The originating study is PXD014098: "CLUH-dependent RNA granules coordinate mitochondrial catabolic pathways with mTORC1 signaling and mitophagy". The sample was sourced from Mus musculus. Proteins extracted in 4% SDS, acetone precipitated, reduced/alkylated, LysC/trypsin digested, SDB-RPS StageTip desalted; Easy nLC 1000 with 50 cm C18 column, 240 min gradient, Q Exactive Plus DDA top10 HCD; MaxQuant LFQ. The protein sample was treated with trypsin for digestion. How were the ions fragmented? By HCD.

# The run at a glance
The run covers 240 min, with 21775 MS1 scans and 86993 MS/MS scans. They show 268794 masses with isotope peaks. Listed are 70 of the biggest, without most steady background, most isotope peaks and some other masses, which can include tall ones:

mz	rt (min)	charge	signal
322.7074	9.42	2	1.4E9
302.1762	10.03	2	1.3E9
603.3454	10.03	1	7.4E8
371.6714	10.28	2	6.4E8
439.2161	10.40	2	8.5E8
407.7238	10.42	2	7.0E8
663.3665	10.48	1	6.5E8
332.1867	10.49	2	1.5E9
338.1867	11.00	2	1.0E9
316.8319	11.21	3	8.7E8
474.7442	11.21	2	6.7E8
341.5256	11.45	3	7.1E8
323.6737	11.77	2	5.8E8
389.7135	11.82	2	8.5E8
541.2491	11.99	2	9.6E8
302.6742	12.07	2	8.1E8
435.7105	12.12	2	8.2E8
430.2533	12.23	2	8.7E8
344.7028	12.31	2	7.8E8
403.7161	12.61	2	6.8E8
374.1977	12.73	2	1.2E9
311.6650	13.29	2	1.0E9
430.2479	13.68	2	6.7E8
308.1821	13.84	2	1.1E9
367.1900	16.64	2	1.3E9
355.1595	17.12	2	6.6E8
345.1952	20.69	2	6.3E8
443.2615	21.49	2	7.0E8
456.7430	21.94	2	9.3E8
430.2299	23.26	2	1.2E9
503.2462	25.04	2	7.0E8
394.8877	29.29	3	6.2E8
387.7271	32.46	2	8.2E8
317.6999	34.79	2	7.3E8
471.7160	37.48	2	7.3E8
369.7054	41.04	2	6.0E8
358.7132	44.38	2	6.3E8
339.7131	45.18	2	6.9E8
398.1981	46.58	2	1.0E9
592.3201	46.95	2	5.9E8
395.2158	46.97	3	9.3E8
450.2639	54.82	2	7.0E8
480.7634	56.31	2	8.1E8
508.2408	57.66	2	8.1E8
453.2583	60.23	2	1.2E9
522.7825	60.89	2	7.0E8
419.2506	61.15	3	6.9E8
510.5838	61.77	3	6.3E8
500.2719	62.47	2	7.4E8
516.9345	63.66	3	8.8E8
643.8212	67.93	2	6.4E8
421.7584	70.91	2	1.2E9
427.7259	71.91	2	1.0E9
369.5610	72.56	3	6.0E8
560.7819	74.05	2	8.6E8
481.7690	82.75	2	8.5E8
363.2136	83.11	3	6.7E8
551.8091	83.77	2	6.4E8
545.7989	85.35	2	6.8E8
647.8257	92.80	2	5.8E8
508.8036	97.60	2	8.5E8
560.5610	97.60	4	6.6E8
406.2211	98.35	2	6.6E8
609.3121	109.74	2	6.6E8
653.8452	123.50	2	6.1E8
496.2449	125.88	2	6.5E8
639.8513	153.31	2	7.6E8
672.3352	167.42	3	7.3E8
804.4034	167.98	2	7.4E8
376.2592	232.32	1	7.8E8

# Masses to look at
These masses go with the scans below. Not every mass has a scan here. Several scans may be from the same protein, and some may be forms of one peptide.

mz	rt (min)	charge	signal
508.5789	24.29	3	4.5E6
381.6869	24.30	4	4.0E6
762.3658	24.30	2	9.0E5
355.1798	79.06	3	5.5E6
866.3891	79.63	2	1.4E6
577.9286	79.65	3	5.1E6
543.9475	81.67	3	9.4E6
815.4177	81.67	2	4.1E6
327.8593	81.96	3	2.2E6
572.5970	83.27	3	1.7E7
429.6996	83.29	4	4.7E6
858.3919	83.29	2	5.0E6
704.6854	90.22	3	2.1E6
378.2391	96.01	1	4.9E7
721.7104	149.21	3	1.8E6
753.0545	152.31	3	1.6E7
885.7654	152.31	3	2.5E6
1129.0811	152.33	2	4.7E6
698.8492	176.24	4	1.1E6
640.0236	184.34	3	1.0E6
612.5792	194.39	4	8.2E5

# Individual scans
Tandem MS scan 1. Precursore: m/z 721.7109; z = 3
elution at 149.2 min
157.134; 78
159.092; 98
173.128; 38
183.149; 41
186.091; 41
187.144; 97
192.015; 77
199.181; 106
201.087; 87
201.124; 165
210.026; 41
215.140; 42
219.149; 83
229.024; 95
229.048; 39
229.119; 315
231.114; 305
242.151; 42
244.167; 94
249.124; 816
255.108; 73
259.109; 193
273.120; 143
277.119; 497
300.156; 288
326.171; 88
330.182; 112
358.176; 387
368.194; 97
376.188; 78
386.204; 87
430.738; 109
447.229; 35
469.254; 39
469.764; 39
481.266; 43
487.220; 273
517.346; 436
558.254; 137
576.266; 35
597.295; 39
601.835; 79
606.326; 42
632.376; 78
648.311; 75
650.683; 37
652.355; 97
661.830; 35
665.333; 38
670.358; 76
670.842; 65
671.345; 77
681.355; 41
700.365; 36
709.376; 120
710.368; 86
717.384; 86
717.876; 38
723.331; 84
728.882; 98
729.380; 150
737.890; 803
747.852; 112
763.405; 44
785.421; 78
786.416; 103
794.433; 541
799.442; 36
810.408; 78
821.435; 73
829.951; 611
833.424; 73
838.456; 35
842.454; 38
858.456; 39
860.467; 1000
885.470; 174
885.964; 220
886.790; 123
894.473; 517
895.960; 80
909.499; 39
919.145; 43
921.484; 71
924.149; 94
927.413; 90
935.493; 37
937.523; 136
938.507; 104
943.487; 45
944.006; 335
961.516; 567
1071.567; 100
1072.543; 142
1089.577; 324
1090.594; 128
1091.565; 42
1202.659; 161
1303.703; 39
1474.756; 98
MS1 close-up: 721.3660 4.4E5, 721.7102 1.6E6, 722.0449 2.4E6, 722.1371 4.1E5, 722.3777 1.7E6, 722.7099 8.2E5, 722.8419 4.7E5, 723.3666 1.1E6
Candidates:
#1 EFVEAIGNTLQTPMDTRLK (99%)
Protein: Tripartite motif-containing protein 14 (Trim14, Q8BVW3)
Interpreted peaks: TL-28 internal 187.144, EA internal 201.087, VE-28 internal 201.124, TL internal 215.140, VE internal 229.119, LQ internal 242.151, a2 249.124, GNT-18 internal 255.108, b2-18 259.109, GNT internal 273.120, b2 277.119, VEA internal 300.156, b3-18 358.176, b3 376.188, IGNT internal 386.204, y7^2 430.738, y8^2 481.266, b4-18 487.220, y4 517.346, b5-18 558.254, b5 576.266, y10^2 601.835, y5 632.376, y11^2 652.355, b6-18 671.345, y12^2 709.376, y13-18^2 728.882, y13-17^2 729.380, y13^2 737.890, y14-18^2 785.421, y14^2 794.433, y15-17^2 821.435, y15^2 829.951, y7-18 842.454, y7 860.467, y16-18^2 885.470, y16-17^2 885.964, y16^2 894.473, y17-17^2 935.493, y17^2 944.006, y8 961.516, y9-18 1071.567, y9-17 1072.543, y9 1089.577, y10 1202.659, y11 1303.703, y13 1474.756

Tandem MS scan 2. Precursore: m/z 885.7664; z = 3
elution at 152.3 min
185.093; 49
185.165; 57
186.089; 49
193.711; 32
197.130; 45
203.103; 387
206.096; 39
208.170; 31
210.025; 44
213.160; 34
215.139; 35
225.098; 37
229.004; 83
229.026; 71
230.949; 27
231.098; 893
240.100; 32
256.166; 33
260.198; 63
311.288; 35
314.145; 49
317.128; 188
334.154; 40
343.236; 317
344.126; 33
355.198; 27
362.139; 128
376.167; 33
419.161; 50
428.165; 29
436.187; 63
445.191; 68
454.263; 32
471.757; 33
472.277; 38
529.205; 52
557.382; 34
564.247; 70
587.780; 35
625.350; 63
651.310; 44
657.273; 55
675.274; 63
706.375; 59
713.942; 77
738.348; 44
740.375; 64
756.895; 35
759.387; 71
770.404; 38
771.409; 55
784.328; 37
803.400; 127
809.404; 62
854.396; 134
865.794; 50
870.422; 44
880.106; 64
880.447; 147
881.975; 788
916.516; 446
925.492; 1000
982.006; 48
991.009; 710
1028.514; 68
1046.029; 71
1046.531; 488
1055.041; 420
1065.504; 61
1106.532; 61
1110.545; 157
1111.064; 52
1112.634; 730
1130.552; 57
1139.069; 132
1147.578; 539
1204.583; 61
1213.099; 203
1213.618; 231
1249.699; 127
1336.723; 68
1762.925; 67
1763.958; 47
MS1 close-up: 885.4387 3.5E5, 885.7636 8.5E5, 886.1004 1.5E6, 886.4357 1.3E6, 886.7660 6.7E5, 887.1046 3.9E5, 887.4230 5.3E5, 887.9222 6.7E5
Candidates:
#1 TEMGQQMSPSELSHPVPLSFEPVK (99%)
Protein: Tripartite motif-containing protein 14 (Trim14, Q8BVW3)
Interpreted peaks: SP internal 185.093, GQ internal 186.089, PV internal 197.130, a2 203.103, SH internal 225.098, b2 231.098, GQQ internal 314.145, MGQ internal 317.128, y3 343.236, b3-18 344.126, b3 362.139, b4 419.161, y4-18 454.263, y4 472.277, b5-18 529.205, y11^2 625.350, PSELSH internal 651.310, b6-18 657.273, b6 675.274, y6 706.375, y16^2 881.975, y8 916.516, y17^2 925.492, y18-18^2 982.006, y18^2 991.009, y19-18^2 1046.029, y19-17^2 1046.531, y19^2 1055.041, y20-17^2 1110.545, y10 1112.634, y21-17^2 1139.069, y21^2 1147.578, y22-17^2 1204.583, y22^2 1213.099, y11 1249.699, y12 1336.723, y16 1762.925

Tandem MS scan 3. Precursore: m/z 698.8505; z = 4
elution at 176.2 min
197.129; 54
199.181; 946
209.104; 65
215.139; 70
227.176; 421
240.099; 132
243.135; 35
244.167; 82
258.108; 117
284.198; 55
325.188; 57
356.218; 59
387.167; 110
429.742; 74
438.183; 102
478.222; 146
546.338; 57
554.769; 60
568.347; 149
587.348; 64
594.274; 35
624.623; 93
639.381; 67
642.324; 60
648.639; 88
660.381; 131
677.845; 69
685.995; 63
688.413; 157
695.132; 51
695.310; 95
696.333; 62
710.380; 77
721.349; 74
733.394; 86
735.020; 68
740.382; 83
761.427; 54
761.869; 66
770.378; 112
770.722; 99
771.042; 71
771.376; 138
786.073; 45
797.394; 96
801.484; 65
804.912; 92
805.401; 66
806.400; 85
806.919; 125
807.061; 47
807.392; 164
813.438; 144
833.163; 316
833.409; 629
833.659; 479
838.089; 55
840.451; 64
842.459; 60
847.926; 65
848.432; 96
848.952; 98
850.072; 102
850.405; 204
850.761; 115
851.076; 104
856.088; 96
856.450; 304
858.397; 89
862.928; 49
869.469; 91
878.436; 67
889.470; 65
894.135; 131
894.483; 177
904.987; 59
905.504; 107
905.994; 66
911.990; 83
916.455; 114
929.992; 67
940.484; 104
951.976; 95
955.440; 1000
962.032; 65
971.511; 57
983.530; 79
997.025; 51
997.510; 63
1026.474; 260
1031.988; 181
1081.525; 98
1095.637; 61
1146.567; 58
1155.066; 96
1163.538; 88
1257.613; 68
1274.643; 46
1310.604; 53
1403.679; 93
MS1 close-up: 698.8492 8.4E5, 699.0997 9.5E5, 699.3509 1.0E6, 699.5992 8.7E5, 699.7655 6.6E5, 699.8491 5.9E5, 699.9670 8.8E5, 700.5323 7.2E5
Candidates:
#1 LLEQFVC(cam)AHTGIIFHAPYTGVC(cam)MK (99%)
Protein: Small ribosomal subunit protein mS40 (Mrps18b, Q99N84)
Interpreted peaks: a2 199.181, b2 227.176, GII internal 284.198, b3 356.218, y3 438.183, y8^2 478.222, y5 594.274, y19^3 721.349, y20^3 770.378, y14^2 797.394, b14-17^2 806.919, y15^2 847.926, y15^2 13C 848.432, y22^3 856.088, y7 858.397, y16^2 916.455, y17^2 951.976, y8 955.440, y9 1026.474, y18^2 1031.988, y19^2 1081.525, y20^2 1155.066, y10 1163.538, y11 1310.604

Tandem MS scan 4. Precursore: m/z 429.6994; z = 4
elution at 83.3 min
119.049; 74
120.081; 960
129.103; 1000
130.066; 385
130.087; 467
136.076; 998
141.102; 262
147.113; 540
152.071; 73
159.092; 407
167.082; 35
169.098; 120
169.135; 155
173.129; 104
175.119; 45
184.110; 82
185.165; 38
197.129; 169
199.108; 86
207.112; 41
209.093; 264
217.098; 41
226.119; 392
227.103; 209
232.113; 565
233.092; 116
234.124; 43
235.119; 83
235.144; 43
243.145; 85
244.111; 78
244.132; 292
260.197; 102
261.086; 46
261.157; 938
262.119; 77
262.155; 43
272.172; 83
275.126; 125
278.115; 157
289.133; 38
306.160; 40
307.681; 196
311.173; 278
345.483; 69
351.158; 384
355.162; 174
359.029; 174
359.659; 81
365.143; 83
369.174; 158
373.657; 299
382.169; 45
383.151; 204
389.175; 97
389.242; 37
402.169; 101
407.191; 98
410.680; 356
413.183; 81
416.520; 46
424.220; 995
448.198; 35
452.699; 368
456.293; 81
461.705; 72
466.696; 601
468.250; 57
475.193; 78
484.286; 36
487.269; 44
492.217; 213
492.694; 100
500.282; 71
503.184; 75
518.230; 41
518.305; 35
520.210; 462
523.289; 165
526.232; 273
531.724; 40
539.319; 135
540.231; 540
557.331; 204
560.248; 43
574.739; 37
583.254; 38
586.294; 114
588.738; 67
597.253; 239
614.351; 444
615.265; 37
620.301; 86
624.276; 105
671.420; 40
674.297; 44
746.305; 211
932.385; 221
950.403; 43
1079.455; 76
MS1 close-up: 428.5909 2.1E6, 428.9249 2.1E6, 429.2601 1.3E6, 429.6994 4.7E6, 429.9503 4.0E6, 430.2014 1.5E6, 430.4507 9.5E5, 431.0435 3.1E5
Candidates:
#1 MNHHPEWFNVYNK (99%)
Protein: Pterin-4-alpha-carbinolamine dehydratase 2 (Pcbd2, Q9CZL5)
Interpreted peaks: immonium F 120.081, y1-18 129.103, y1-17 130.087, immonium Y 136.076, y1 147.113, immonium W 159.092, PE-28 internal 199.108, PE-18 internal 209.093, PE internal 227.103, FN-28 internal 234.124, HP internal 235.119, y2-18 243.145, y2-17 244.132, y2 261.157, FN internal 262.119, HH internal 275.126, YN internal 278.115, b3-18 365.143, b6^2 373.657, b3 383.151, y3-17 407.191, PEW internal 413.183, y3 424.220, WFN internal 448.198, b7^2 466.696, a4 492.217, b4-17 503.184, b4 520.210, y4 523.289, b8^2 540.231, PEWF internal 560.248, b9-17^2 588.738, b9^2 597.253, y5-17 620.301, PEWFN internal 674.297, b6 746.305, b7 932.385, b8 1079.455

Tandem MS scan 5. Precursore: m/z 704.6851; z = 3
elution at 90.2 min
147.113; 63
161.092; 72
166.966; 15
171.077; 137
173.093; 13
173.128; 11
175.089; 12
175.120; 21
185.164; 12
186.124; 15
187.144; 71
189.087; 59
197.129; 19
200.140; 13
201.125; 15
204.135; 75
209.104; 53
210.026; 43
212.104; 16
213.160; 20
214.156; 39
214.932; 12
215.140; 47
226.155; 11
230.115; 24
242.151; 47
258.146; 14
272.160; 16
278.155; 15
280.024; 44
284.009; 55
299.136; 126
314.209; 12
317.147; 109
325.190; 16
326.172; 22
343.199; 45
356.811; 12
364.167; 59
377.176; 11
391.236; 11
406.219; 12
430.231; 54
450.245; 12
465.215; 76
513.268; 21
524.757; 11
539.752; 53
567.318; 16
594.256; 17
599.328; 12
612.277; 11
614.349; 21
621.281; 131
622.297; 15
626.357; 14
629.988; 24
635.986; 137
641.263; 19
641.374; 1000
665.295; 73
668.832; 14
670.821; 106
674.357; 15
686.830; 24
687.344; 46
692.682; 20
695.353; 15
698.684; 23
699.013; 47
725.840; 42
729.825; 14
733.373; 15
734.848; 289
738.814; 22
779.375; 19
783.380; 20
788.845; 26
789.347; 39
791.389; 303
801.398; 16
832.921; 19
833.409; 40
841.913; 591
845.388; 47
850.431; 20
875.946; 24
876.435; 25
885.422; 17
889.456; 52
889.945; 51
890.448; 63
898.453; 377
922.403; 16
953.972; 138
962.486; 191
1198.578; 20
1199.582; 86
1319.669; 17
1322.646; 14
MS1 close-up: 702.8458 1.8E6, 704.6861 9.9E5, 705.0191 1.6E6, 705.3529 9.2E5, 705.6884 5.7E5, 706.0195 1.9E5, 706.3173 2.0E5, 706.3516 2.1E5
Candidates:
#1 STQLTLQVYREQAETC(cam)GK (99%)
Protein: Tripartite motif-containing protein 14 (Trim14, Q8BVW3)
Interpreted peaks: y1 147.113, a2 161.092, b2-18 171.077, y2-18 186.124, LT-28 internal 187.144, b2 189.087, LT-18 internal 197.129, y2 204.135, TQ-18 internal 212.104, QL-28 internal 214.156, LT internal 215.140, TQ internal 230.115, QL internal 242.151, b3-18 299.136, b3 317.147, TQL-18 internal 325.190, TQL internal 343.199, y3 364.167, b4 430.231, y4 465.215, b5-18 513.268, y9^2 539.752, y5 594.256, y10-18^2 612.277, y10^2 621.281, b6-18 626.357, y6 665.295, y11^2 670.821, precursor-18^3 698.684, precursor-17^3 699.013, y12-18^2 725.840, y12^2 734.848, y13^2 791.389, y14-17^2 833.409, y14^2 841.913, y15-18^2 889.456, y15-17^2 889.945, y15-17^2 13C 890.448, y15^2 898.453, y8 922.403, y16-17^2 953.972, y16^2 962.486

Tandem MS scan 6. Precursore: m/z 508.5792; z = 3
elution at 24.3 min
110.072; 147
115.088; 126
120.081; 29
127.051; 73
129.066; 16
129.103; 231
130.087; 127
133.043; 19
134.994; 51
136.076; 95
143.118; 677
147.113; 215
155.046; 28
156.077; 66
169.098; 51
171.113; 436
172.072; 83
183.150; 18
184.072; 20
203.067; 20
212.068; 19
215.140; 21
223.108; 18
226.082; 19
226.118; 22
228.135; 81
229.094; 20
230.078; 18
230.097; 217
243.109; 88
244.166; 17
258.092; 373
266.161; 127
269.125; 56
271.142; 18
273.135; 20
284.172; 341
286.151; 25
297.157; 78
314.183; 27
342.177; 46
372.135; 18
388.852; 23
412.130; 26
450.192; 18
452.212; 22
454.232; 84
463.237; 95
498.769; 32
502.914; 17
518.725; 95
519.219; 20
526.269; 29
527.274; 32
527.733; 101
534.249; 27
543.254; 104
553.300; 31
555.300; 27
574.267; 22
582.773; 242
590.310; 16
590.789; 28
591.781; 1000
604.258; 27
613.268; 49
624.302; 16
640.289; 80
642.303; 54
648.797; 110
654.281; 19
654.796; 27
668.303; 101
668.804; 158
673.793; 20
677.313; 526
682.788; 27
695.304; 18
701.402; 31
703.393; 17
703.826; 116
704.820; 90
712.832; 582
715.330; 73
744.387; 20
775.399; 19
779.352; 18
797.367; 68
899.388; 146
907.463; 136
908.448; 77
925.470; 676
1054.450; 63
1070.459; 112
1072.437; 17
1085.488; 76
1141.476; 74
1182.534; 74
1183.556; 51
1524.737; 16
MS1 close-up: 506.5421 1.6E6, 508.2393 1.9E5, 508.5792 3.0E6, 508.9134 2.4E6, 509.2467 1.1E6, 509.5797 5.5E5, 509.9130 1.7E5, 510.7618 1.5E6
Candidates:
#1 VAGNPC(cam)PIC(cam)RDHK (99%)
Protein: Small ribosomal subunit protein mS40 (Mrps18b, Q99N84)
Interpreted peaks: immonium H 110.072, AG internal 129.066, y1-18 129.103, y1-17 130.087, immonium C(cam) 133.043, a2 143.118, y1 147.113, b2 171.113, GN internal 172.072, b3 228.135, PC(cam)-28 internal 230.097, AGN internal 243.109, PC(cam) internal 258.092, y2-18 266.161, GNP internal 269.125, y2 284.172, a4 314.183, b4 342.177, NPC(cam) internal 372.135, y7-18^2 454.232, y7^2 463.237, PIC(cam)R internal 527.274, y8-18^2 534.249, y8^2 543.254, y4 555.300, y9-18^2 582.773, y9^2 591.781, y10-17^2 640.289, PIC(cam)RD internal 642.303, y10^2 648.797, y11-18^2 668.303, y11-17^2 668.804, y11^2 677.313, y12-18^2 703.826, y12^2 712.832, y5 715.330, y7-18 907.463, y7-17 908.448, y7 925.470

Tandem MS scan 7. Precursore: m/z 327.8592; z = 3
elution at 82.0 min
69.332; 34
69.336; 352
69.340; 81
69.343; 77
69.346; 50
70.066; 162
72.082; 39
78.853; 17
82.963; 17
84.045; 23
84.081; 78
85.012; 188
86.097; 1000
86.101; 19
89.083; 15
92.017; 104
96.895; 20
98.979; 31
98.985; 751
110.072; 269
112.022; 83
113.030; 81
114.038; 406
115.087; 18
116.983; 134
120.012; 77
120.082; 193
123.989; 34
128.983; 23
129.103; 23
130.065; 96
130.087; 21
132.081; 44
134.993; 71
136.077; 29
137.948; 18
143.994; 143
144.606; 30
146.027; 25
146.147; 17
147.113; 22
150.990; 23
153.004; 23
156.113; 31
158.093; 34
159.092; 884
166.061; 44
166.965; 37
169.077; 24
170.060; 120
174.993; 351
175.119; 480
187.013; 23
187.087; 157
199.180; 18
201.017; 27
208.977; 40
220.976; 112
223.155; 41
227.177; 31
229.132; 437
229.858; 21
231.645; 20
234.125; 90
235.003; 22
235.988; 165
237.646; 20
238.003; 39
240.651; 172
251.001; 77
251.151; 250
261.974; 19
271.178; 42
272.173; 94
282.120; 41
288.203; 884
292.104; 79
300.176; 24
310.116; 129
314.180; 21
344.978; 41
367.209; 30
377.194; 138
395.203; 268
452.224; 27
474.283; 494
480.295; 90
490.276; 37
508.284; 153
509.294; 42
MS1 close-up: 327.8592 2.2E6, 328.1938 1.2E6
Candidates:
#1 LHSGLWLR (98%)
Protein: Large ribosomal subunit protein bL35m (Mrpl35, Q9CQL6)
Interpreted peaks: immonium L/I 86.097, immonium H 110.072, y2^2 144.606, y1-17 158.093, immonium W 159.092, y1 175.119, a2 223.155, y3-17^2 229.132, y3^2 237.646, b2 251.151, y2-17 271.178, HSG internal 282.120, y2 288.203, a4 367.209, b4-18 377.194, b4 395.203, y3 474.283, a5 480.295, b5-18 490.276, b5 508.284

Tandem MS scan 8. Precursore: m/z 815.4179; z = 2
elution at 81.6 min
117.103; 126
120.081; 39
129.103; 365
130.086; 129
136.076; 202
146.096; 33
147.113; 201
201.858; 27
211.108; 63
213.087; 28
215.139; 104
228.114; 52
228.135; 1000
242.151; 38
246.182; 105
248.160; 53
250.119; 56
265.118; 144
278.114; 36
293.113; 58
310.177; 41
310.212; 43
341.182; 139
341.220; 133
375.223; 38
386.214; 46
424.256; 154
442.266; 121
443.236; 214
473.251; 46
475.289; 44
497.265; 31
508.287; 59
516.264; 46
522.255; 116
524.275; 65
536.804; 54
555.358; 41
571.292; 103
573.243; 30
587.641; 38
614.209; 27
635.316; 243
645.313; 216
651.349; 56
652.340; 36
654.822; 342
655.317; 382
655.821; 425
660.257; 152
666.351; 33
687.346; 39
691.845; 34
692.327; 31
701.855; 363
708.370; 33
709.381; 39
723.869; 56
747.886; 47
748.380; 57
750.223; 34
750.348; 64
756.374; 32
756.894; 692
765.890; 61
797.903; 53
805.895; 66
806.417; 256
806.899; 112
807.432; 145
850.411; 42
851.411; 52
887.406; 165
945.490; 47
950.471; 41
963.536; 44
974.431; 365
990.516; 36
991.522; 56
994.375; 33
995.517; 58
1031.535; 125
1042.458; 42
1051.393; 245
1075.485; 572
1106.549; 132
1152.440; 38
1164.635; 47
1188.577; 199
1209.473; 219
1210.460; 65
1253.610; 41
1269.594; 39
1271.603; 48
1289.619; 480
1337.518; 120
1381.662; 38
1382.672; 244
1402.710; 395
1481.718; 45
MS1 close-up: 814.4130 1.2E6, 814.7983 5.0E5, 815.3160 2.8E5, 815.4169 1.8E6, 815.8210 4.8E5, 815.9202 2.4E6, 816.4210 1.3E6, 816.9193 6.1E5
Candidates:
#1 VQITLTSHDC(cam)GGLTK (99%)
Protein: Pterin-4-alpha-carbinolamine dehydratase 2 (Pcbd2, Q9CZL5)
Interpreted peaks: y1-18 129.103, y1-17 130.086, y1 147.113, b2-17 211.108, IT internal 215.139, b2 228.135, QI internal 242.151, y2 248.160, b3 341.220, b4-18 424.256, b4 442.266, y5 475.289, b5 555.358, y6 635.316, y12^2 645.313, b13^2 691.845, y13^2 701.855, y7 750.348, y14^2 765.890, precursor-18^2 806.417, precursor-17^2 806.899, y8 887.406, y9 974.431, b9 995.517, y10 1075.485, y11 1188.577, b12 1269.594, y12-18 1271.603, y12 1289.619, b13 1382.672, y13 1402.710

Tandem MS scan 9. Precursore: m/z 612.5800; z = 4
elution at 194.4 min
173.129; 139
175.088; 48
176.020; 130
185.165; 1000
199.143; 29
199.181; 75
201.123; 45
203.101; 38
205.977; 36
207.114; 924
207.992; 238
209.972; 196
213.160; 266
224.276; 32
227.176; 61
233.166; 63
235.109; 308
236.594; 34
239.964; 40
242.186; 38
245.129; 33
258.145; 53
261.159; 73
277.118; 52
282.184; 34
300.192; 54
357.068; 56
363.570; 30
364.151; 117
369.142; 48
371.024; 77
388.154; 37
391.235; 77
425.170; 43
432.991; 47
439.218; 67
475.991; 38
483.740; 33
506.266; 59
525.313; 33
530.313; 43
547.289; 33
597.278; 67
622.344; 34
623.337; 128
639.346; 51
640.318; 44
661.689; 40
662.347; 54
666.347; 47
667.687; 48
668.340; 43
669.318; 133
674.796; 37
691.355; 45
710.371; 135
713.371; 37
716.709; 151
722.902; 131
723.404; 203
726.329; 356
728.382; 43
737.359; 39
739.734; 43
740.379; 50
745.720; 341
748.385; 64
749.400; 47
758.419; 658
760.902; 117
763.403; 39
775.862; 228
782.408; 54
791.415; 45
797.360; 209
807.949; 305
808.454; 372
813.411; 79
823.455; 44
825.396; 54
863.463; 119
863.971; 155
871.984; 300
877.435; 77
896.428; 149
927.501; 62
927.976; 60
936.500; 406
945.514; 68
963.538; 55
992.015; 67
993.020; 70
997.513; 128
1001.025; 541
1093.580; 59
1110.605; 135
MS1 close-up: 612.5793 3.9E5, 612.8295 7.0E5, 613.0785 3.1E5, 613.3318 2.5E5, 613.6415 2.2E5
Candidates:
#1 VISFEEQVASIRQHLASIYEK (99%)
Protein: COP9 signalosome complex subunit 4 (Cops4, O88544)
Interpreted peaks: IS-28 internal 173.129, a2 185.165, IS internal 201.123, SF-28 internal 207.114, b2 213.160, SF internal 235.109, y2-18 258.145, FE internal 277.118, b3-18 282.184, b3 300.192, SFE internal 364.151, y3 439.218, y17^3 667.687, y6 710.371, y18^3 716.709, y12^2 722.902, y12^2 13C 723.404, y19^3 745.720, y13^2 758.419, y14^2 807.949, y14^2 13C 808.454, y7 823.455, y15-17^2 863.463, y15-17^2 13C 863.971, y15^2 871.984, y16-18^2 927.501, y16^2 936.500, y17-18^2 992.015, y17^2 1001.025

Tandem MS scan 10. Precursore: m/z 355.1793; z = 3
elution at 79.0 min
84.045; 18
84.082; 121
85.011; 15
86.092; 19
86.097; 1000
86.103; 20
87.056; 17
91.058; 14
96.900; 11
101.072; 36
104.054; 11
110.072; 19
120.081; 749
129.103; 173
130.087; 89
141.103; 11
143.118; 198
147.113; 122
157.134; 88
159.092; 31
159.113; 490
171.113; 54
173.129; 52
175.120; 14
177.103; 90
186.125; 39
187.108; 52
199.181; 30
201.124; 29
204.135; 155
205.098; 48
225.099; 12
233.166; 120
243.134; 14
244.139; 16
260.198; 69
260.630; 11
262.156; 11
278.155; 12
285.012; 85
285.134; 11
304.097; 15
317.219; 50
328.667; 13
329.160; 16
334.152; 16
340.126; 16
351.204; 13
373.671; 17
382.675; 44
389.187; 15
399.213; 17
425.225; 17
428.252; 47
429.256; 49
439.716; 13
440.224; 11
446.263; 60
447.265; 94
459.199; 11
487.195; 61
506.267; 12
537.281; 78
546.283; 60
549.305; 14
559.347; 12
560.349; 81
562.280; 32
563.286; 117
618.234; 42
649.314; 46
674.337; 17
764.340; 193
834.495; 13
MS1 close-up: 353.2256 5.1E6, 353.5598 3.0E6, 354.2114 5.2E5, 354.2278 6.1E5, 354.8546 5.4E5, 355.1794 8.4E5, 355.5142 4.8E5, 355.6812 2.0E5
Candidates: no confident match

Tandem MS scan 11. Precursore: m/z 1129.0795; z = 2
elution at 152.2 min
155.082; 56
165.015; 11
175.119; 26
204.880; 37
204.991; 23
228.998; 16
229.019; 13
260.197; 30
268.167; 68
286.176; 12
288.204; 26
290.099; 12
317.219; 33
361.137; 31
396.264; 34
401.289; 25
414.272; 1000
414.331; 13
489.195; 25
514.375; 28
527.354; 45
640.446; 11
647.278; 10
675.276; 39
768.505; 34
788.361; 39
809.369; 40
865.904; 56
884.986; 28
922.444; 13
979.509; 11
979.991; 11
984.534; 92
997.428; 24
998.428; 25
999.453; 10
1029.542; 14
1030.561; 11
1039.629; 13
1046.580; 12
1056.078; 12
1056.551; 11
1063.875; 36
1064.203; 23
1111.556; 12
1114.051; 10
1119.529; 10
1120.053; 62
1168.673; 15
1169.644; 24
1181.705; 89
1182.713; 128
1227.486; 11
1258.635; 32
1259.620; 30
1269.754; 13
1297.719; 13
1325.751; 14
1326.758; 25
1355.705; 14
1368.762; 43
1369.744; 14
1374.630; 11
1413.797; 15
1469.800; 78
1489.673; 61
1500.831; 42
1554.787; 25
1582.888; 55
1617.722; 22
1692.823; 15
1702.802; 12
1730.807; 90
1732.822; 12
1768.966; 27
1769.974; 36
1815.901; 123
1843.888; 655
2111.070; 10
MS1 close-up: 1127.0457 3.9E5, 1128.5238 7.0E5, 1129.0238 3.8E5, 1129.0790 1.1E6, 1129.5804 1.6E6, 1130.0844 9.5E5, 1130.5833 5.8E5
Candidates:
#1 SSDAQWLTAEERDQLIPGLK (99%)
Protein: Pterin-4-alpha-carbinolamine dehydratase 2 (Pcbd2, Q9CZL5)
Interpreted peaks: PG internal 155.082, y2 260.197, IPG internal 268.167, LTA internal 286.176, b3 290.099, y3 317.219, b4 361.137, y4-18 396.264, y4 414.272, b5 489.195, y5 527.354, y6 640.446, a6 647.278, b6 675.276, y7 768.505, b7 788.361, b14^2 809.369, b15^2 865.904, y15^2 884.986, b16^2 922.444, y17^2 984.534, y9 1039.629, y10 1168.673, y11 1297.719, y12 1368.762, b12 1374.630, y13 1469.800, b13 1489.673, y14 1582.888, b14 1617.722, a15 1702.802, b15 1730.807, y15 1768.966, y15 13C 1769.974, a16 1815.901, b16 1843.888

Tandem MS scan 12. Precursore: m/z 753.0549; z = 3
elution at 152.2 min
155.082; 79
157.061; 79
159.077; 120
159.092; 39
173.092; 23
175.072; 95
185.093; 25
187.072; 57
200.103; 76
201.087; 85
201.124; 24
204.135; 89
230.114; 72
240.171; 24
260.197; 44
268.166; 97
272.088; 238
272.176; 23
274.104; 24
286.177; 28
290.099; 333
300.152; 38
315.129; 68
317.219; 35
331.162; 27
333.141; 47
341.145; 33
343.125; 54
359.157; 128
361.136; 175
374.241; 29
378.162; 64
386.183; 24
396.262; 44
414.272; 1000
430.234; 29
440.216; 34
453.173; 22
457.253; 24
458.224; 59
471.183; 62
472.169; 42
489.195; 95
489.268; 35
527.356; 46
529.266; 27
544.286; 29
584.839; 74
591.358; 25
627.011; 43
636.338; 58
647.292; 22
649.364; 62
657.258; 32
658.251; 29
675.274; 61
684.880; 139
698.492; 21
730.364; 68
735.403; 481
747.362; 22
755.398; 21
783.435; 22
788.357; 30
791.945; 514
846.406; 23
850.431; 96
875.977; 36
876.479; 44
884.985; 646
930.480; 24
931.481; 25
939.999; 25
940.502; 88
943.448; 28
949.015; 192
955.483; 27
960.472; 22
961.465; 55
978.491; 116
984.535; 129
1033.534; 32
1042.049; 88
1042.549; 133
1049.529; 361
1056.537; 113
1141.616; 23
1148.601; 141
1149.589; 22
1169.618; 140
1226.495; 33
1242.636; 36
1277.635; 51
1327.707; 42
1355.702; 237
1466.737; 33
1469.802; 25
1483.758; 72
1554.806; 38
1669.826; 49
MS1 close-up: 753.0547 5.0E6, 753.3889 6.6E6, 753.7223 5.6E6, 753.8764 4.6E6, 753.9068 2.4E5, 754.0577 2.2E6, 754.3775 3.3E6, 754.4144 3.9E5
Same neutral mass as scan 11, in a different charge state and at about the same time. Recurring here: that scan's b7, y2, y3, y4, y5, y13, y15^2 and y17^2.
Candidates:
#1 SSDAQWLTAEERDQLIPGLK (99%)
Protein: Pterin-4-alpha-carbinolamine dehydratase 2 (Pcbd2, Q9CZL5)
Interpreted peaks: PG internal 155.082, b2-18 157.061, immonium W 159.092, TA internal 173.092, b2 175.072, DA internal 187.072, AQ internal 200.103, AE internal 201.087, y2 260.197, IPG internal 268.166, b3-18 272.088, SDA internal 274.104, LTA internal 286.177, b3 290.099, DAQ internal 315.129, y3 317.219, a4 333.141, b4-18 343.125, b4 361.136, AQW internal 386.183, y4-18 396.262, y4 414.272, b5-18 471.183, b5-17 472.169, b5 489.195, y5 527.356, y10^2 584.839, y11^2 649.364, b6-18 657.258, b6-17 658.251, b6 675.274, y12^2 684.880, y13^2 735.403, y14-17^2 783.435, b7 788.357, y14^2 791.945, y15-18^2 875.977, y15-17^2 876.479, y15^2 884.985, y16-17^2 940.502, y16^2 949.015, y17^2 984.535, y18-17^2 1033.534, y18^2 1042.049, y18^2 13C 1042.549, y13 1469.802
Apparently also in the isolation window: SAAEVAQDVFDAVGK/2 at m/z 753.88, with b2 159.077, y2 204.135, b3 230.114, b4 359.157, y4 374.241, b5 458.224, y5 489.268, b6 529.266, y6 636.338, y8 850.431, y9 978.491, y10 1049.529, y11 1148.601, y12 1277.635

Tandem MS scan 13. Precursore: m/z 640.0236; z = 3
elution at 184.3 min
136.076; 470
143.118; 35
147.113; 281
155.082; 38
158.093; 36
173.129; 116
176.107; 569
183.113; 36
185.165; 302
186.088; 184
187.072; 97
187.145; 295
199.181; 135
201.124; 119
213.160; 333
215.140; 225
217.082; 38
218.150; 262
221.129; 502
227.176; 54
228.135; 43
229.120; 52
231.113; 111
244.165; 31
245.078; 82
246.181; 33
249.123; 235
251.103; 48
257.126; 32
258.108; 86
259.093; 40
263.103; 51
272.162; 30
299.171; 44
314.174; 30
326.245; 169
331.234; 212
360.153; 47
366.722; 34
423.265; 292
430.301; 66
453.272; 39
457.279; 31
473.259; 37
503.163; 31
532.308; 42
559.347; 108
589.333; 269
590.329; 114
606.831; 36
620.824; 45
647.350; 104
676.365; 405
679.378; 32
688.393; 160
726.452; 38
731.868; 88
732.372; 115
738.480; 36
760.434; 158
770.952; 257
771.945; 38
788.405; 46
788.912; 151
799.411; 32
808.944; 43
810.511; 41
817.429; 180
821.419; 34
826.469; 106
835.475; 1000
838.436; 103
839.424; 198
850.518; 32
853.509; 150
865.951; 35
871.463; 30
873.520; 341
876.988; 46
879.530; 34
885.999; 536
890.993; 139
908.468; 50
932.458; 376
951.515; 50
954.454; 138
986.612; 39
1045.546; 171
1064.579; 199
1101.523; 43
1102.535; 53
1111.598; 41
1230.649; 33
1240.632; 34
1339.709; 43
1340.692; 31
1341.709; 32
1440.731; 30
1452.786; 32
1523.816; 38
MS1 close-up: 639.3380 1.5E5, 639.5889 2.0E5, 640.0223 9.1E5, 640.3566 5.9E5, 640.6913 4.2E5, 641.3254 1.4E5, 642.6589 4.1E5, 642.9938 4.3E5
Candidates:
#1 FTELRLLLDEEEVLAK (99%)
Protein: Tripartite motif-containing protein 14 (Trim14, Q8BVW3)
Interpreted peaks: y1 147.113, LL-28 internal 199.181, y2-17 201.124, DE-28 internal 217.082, y2 218.150, a2 221.129, LL internal 227.176, LD internal 229.120, b2-18 231.113, DE internal 245.078, b2 249.123, EE internal 259.093, y3 331.234, b3-18 360.153, y4 430.301, DEEE internal 503.163, y5 559.347, b10-18^2 606.831, b5 647.350, y6 688.393, b6 760.434, y13^2 770.952, y7-18 799.411, y7 817.429, y14-18^2 826.469, y14^2 835.475, b7 873.520, y15-18^2 876.988, y15^2 885.999, y8 932.458, b8 986.612, y9 1045.546, b11-18 1341.709
Apparently also in the isolation window: VLILGSGGLSIGQAGEFDYSGSQAVK/4 at m/z 639.09, with b2 213.160, y2 246.181, b3 326.245, y5 532.308, y6 589.333, y7 676.365, b9 810.511, y8 839.424, y9 954.454, y10 1101.523

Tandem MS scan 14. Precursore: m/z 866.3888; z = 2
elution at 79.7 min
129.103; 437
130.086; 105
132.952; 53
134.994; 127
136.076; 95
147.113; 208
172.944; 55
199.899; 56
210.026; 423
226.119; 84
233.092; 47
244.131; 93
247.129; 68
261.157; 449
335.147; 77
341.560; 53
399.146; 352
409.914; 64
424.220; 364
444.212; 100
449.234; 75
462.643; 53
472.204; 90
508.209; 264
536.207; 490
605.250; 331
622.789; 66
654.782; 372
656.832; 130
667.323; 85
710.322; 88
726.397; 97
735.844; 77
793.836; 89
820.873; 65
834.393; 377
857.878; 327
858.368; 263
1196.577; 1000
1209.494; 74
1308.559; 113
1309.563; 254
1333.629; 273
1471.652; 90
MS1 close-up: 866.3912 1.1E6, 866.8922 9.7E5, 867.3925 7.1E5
Relative to scan 4, this peptide measures about 15.99 Da heavier. Recurring here: scan 4's y1, y2 and y3. Shifted by that mass, divided by the ion's charge: that scan's b3 to 399.146, b4 to 536.207, b9^2 to 605.250.
Candidates:
#1 M(ox)NHHPEWFNVYNK (99%)
Protein: Pterin-4-alpha-carbinolamine dehydratase 2 (Pcbd2, Q9CZL5)
Interpreted peaks: y1-18 129.103, y1-17 130.086, immonium Y 136.076, y1 147.113, y2-17 244.131, y2 261.157, b3-64 335.147, b3 399.146, y3 424.220, b4-64 472.204, a4 508.209, b4 536.207, b9^2 605.250, b10^2 654.782, y10^2 667.323, y11^2 735.844, precursor-64^2 834.393, precursor-17^2 857.878, y9 1196.577, b9 1209.494, b10 1308.559, y10 1333.629

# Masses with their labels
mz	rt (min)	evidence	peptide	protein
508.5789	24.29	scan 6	VAGNPC(cam)PIC(cam)RDHK	Mrps18b
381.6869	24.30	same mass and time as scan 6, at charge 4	VAGNPC(cam)PIC(cam)RDHK	Mrps18b
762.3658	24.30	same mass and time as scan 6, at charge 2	VAGNPC(cam)PIC(cam)RDHK	Mrps18b
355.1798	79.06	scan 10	unknown	-
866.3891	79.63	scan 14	M(ox)NHHPEWFNVYNK	Pcbd2
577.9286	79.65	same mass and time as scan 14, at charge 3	M(ox)NHHPEWFNVYNK	Pcbd2
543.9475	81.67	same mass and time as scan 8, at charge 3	VQITLTSHDC(cam)GGLTK	Pcbd2
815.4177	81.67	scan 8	VQITLTSHDC(cam)GGLTK	Pcbd2
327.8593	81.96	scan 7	LHSGLWLR	Mrpl35
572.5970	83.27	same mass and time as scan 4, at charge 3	MNHHPEWFNVYNK	Pcbd2
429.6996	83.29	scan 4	MNHHPEWFNVYNK	Pcbd2
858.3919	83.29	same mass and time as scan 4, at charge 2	MNHHPEWFNVYNK	Pcbd2
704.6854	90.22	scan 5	STQLTLQVYREQAETC(cam)GK	Trim14
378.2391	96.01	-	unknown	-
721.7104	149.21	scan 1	EFVEAIGNTLQTPMDTRLK	Trim14
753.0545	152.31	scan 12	SSDAQWLTAEERDQLIPGLK	Pcbd2
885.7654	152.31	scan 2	TEMGQQMSPSELSHPVPLSFEPVK	Trim14
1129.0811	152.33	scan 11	SSDAQWLTAEERDQLIPGLK	Pcbd2
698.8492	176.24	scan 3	LLEQFVC(cam)AHTGIIFHAPYTGVC(cam)MK	Mrps18b
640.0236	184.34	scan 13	FTELRLLLDEEEVLAK	Trim14
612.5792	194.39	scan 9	VISFEEQVASIRQHLASIYEK	Cops4

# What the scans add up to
- Scans 1, 2, 5 and 13: 4 peptides of Tripartite motif-containing protein 14 (Trim14, Q8BVW3). These scans cover residues 113-128, 134-151, 184-207 and 212-230 of its 440 residues.
- Scans 3 and 6: 2 peptides of Small ribosomal subunit protein mS40 (Mrps18b, Q99N84). These scans cover residues 98-110 and 120-143 of its 254 residues.
- Scans 4, 8, 11, 12 and 14: 3 peptides of Pterin-4-alpha-carbinolamine dehydratase 2 (Pcbd2, Q9CZL5). These scans cover residues 35-54 and 93-120 of its 136 residues.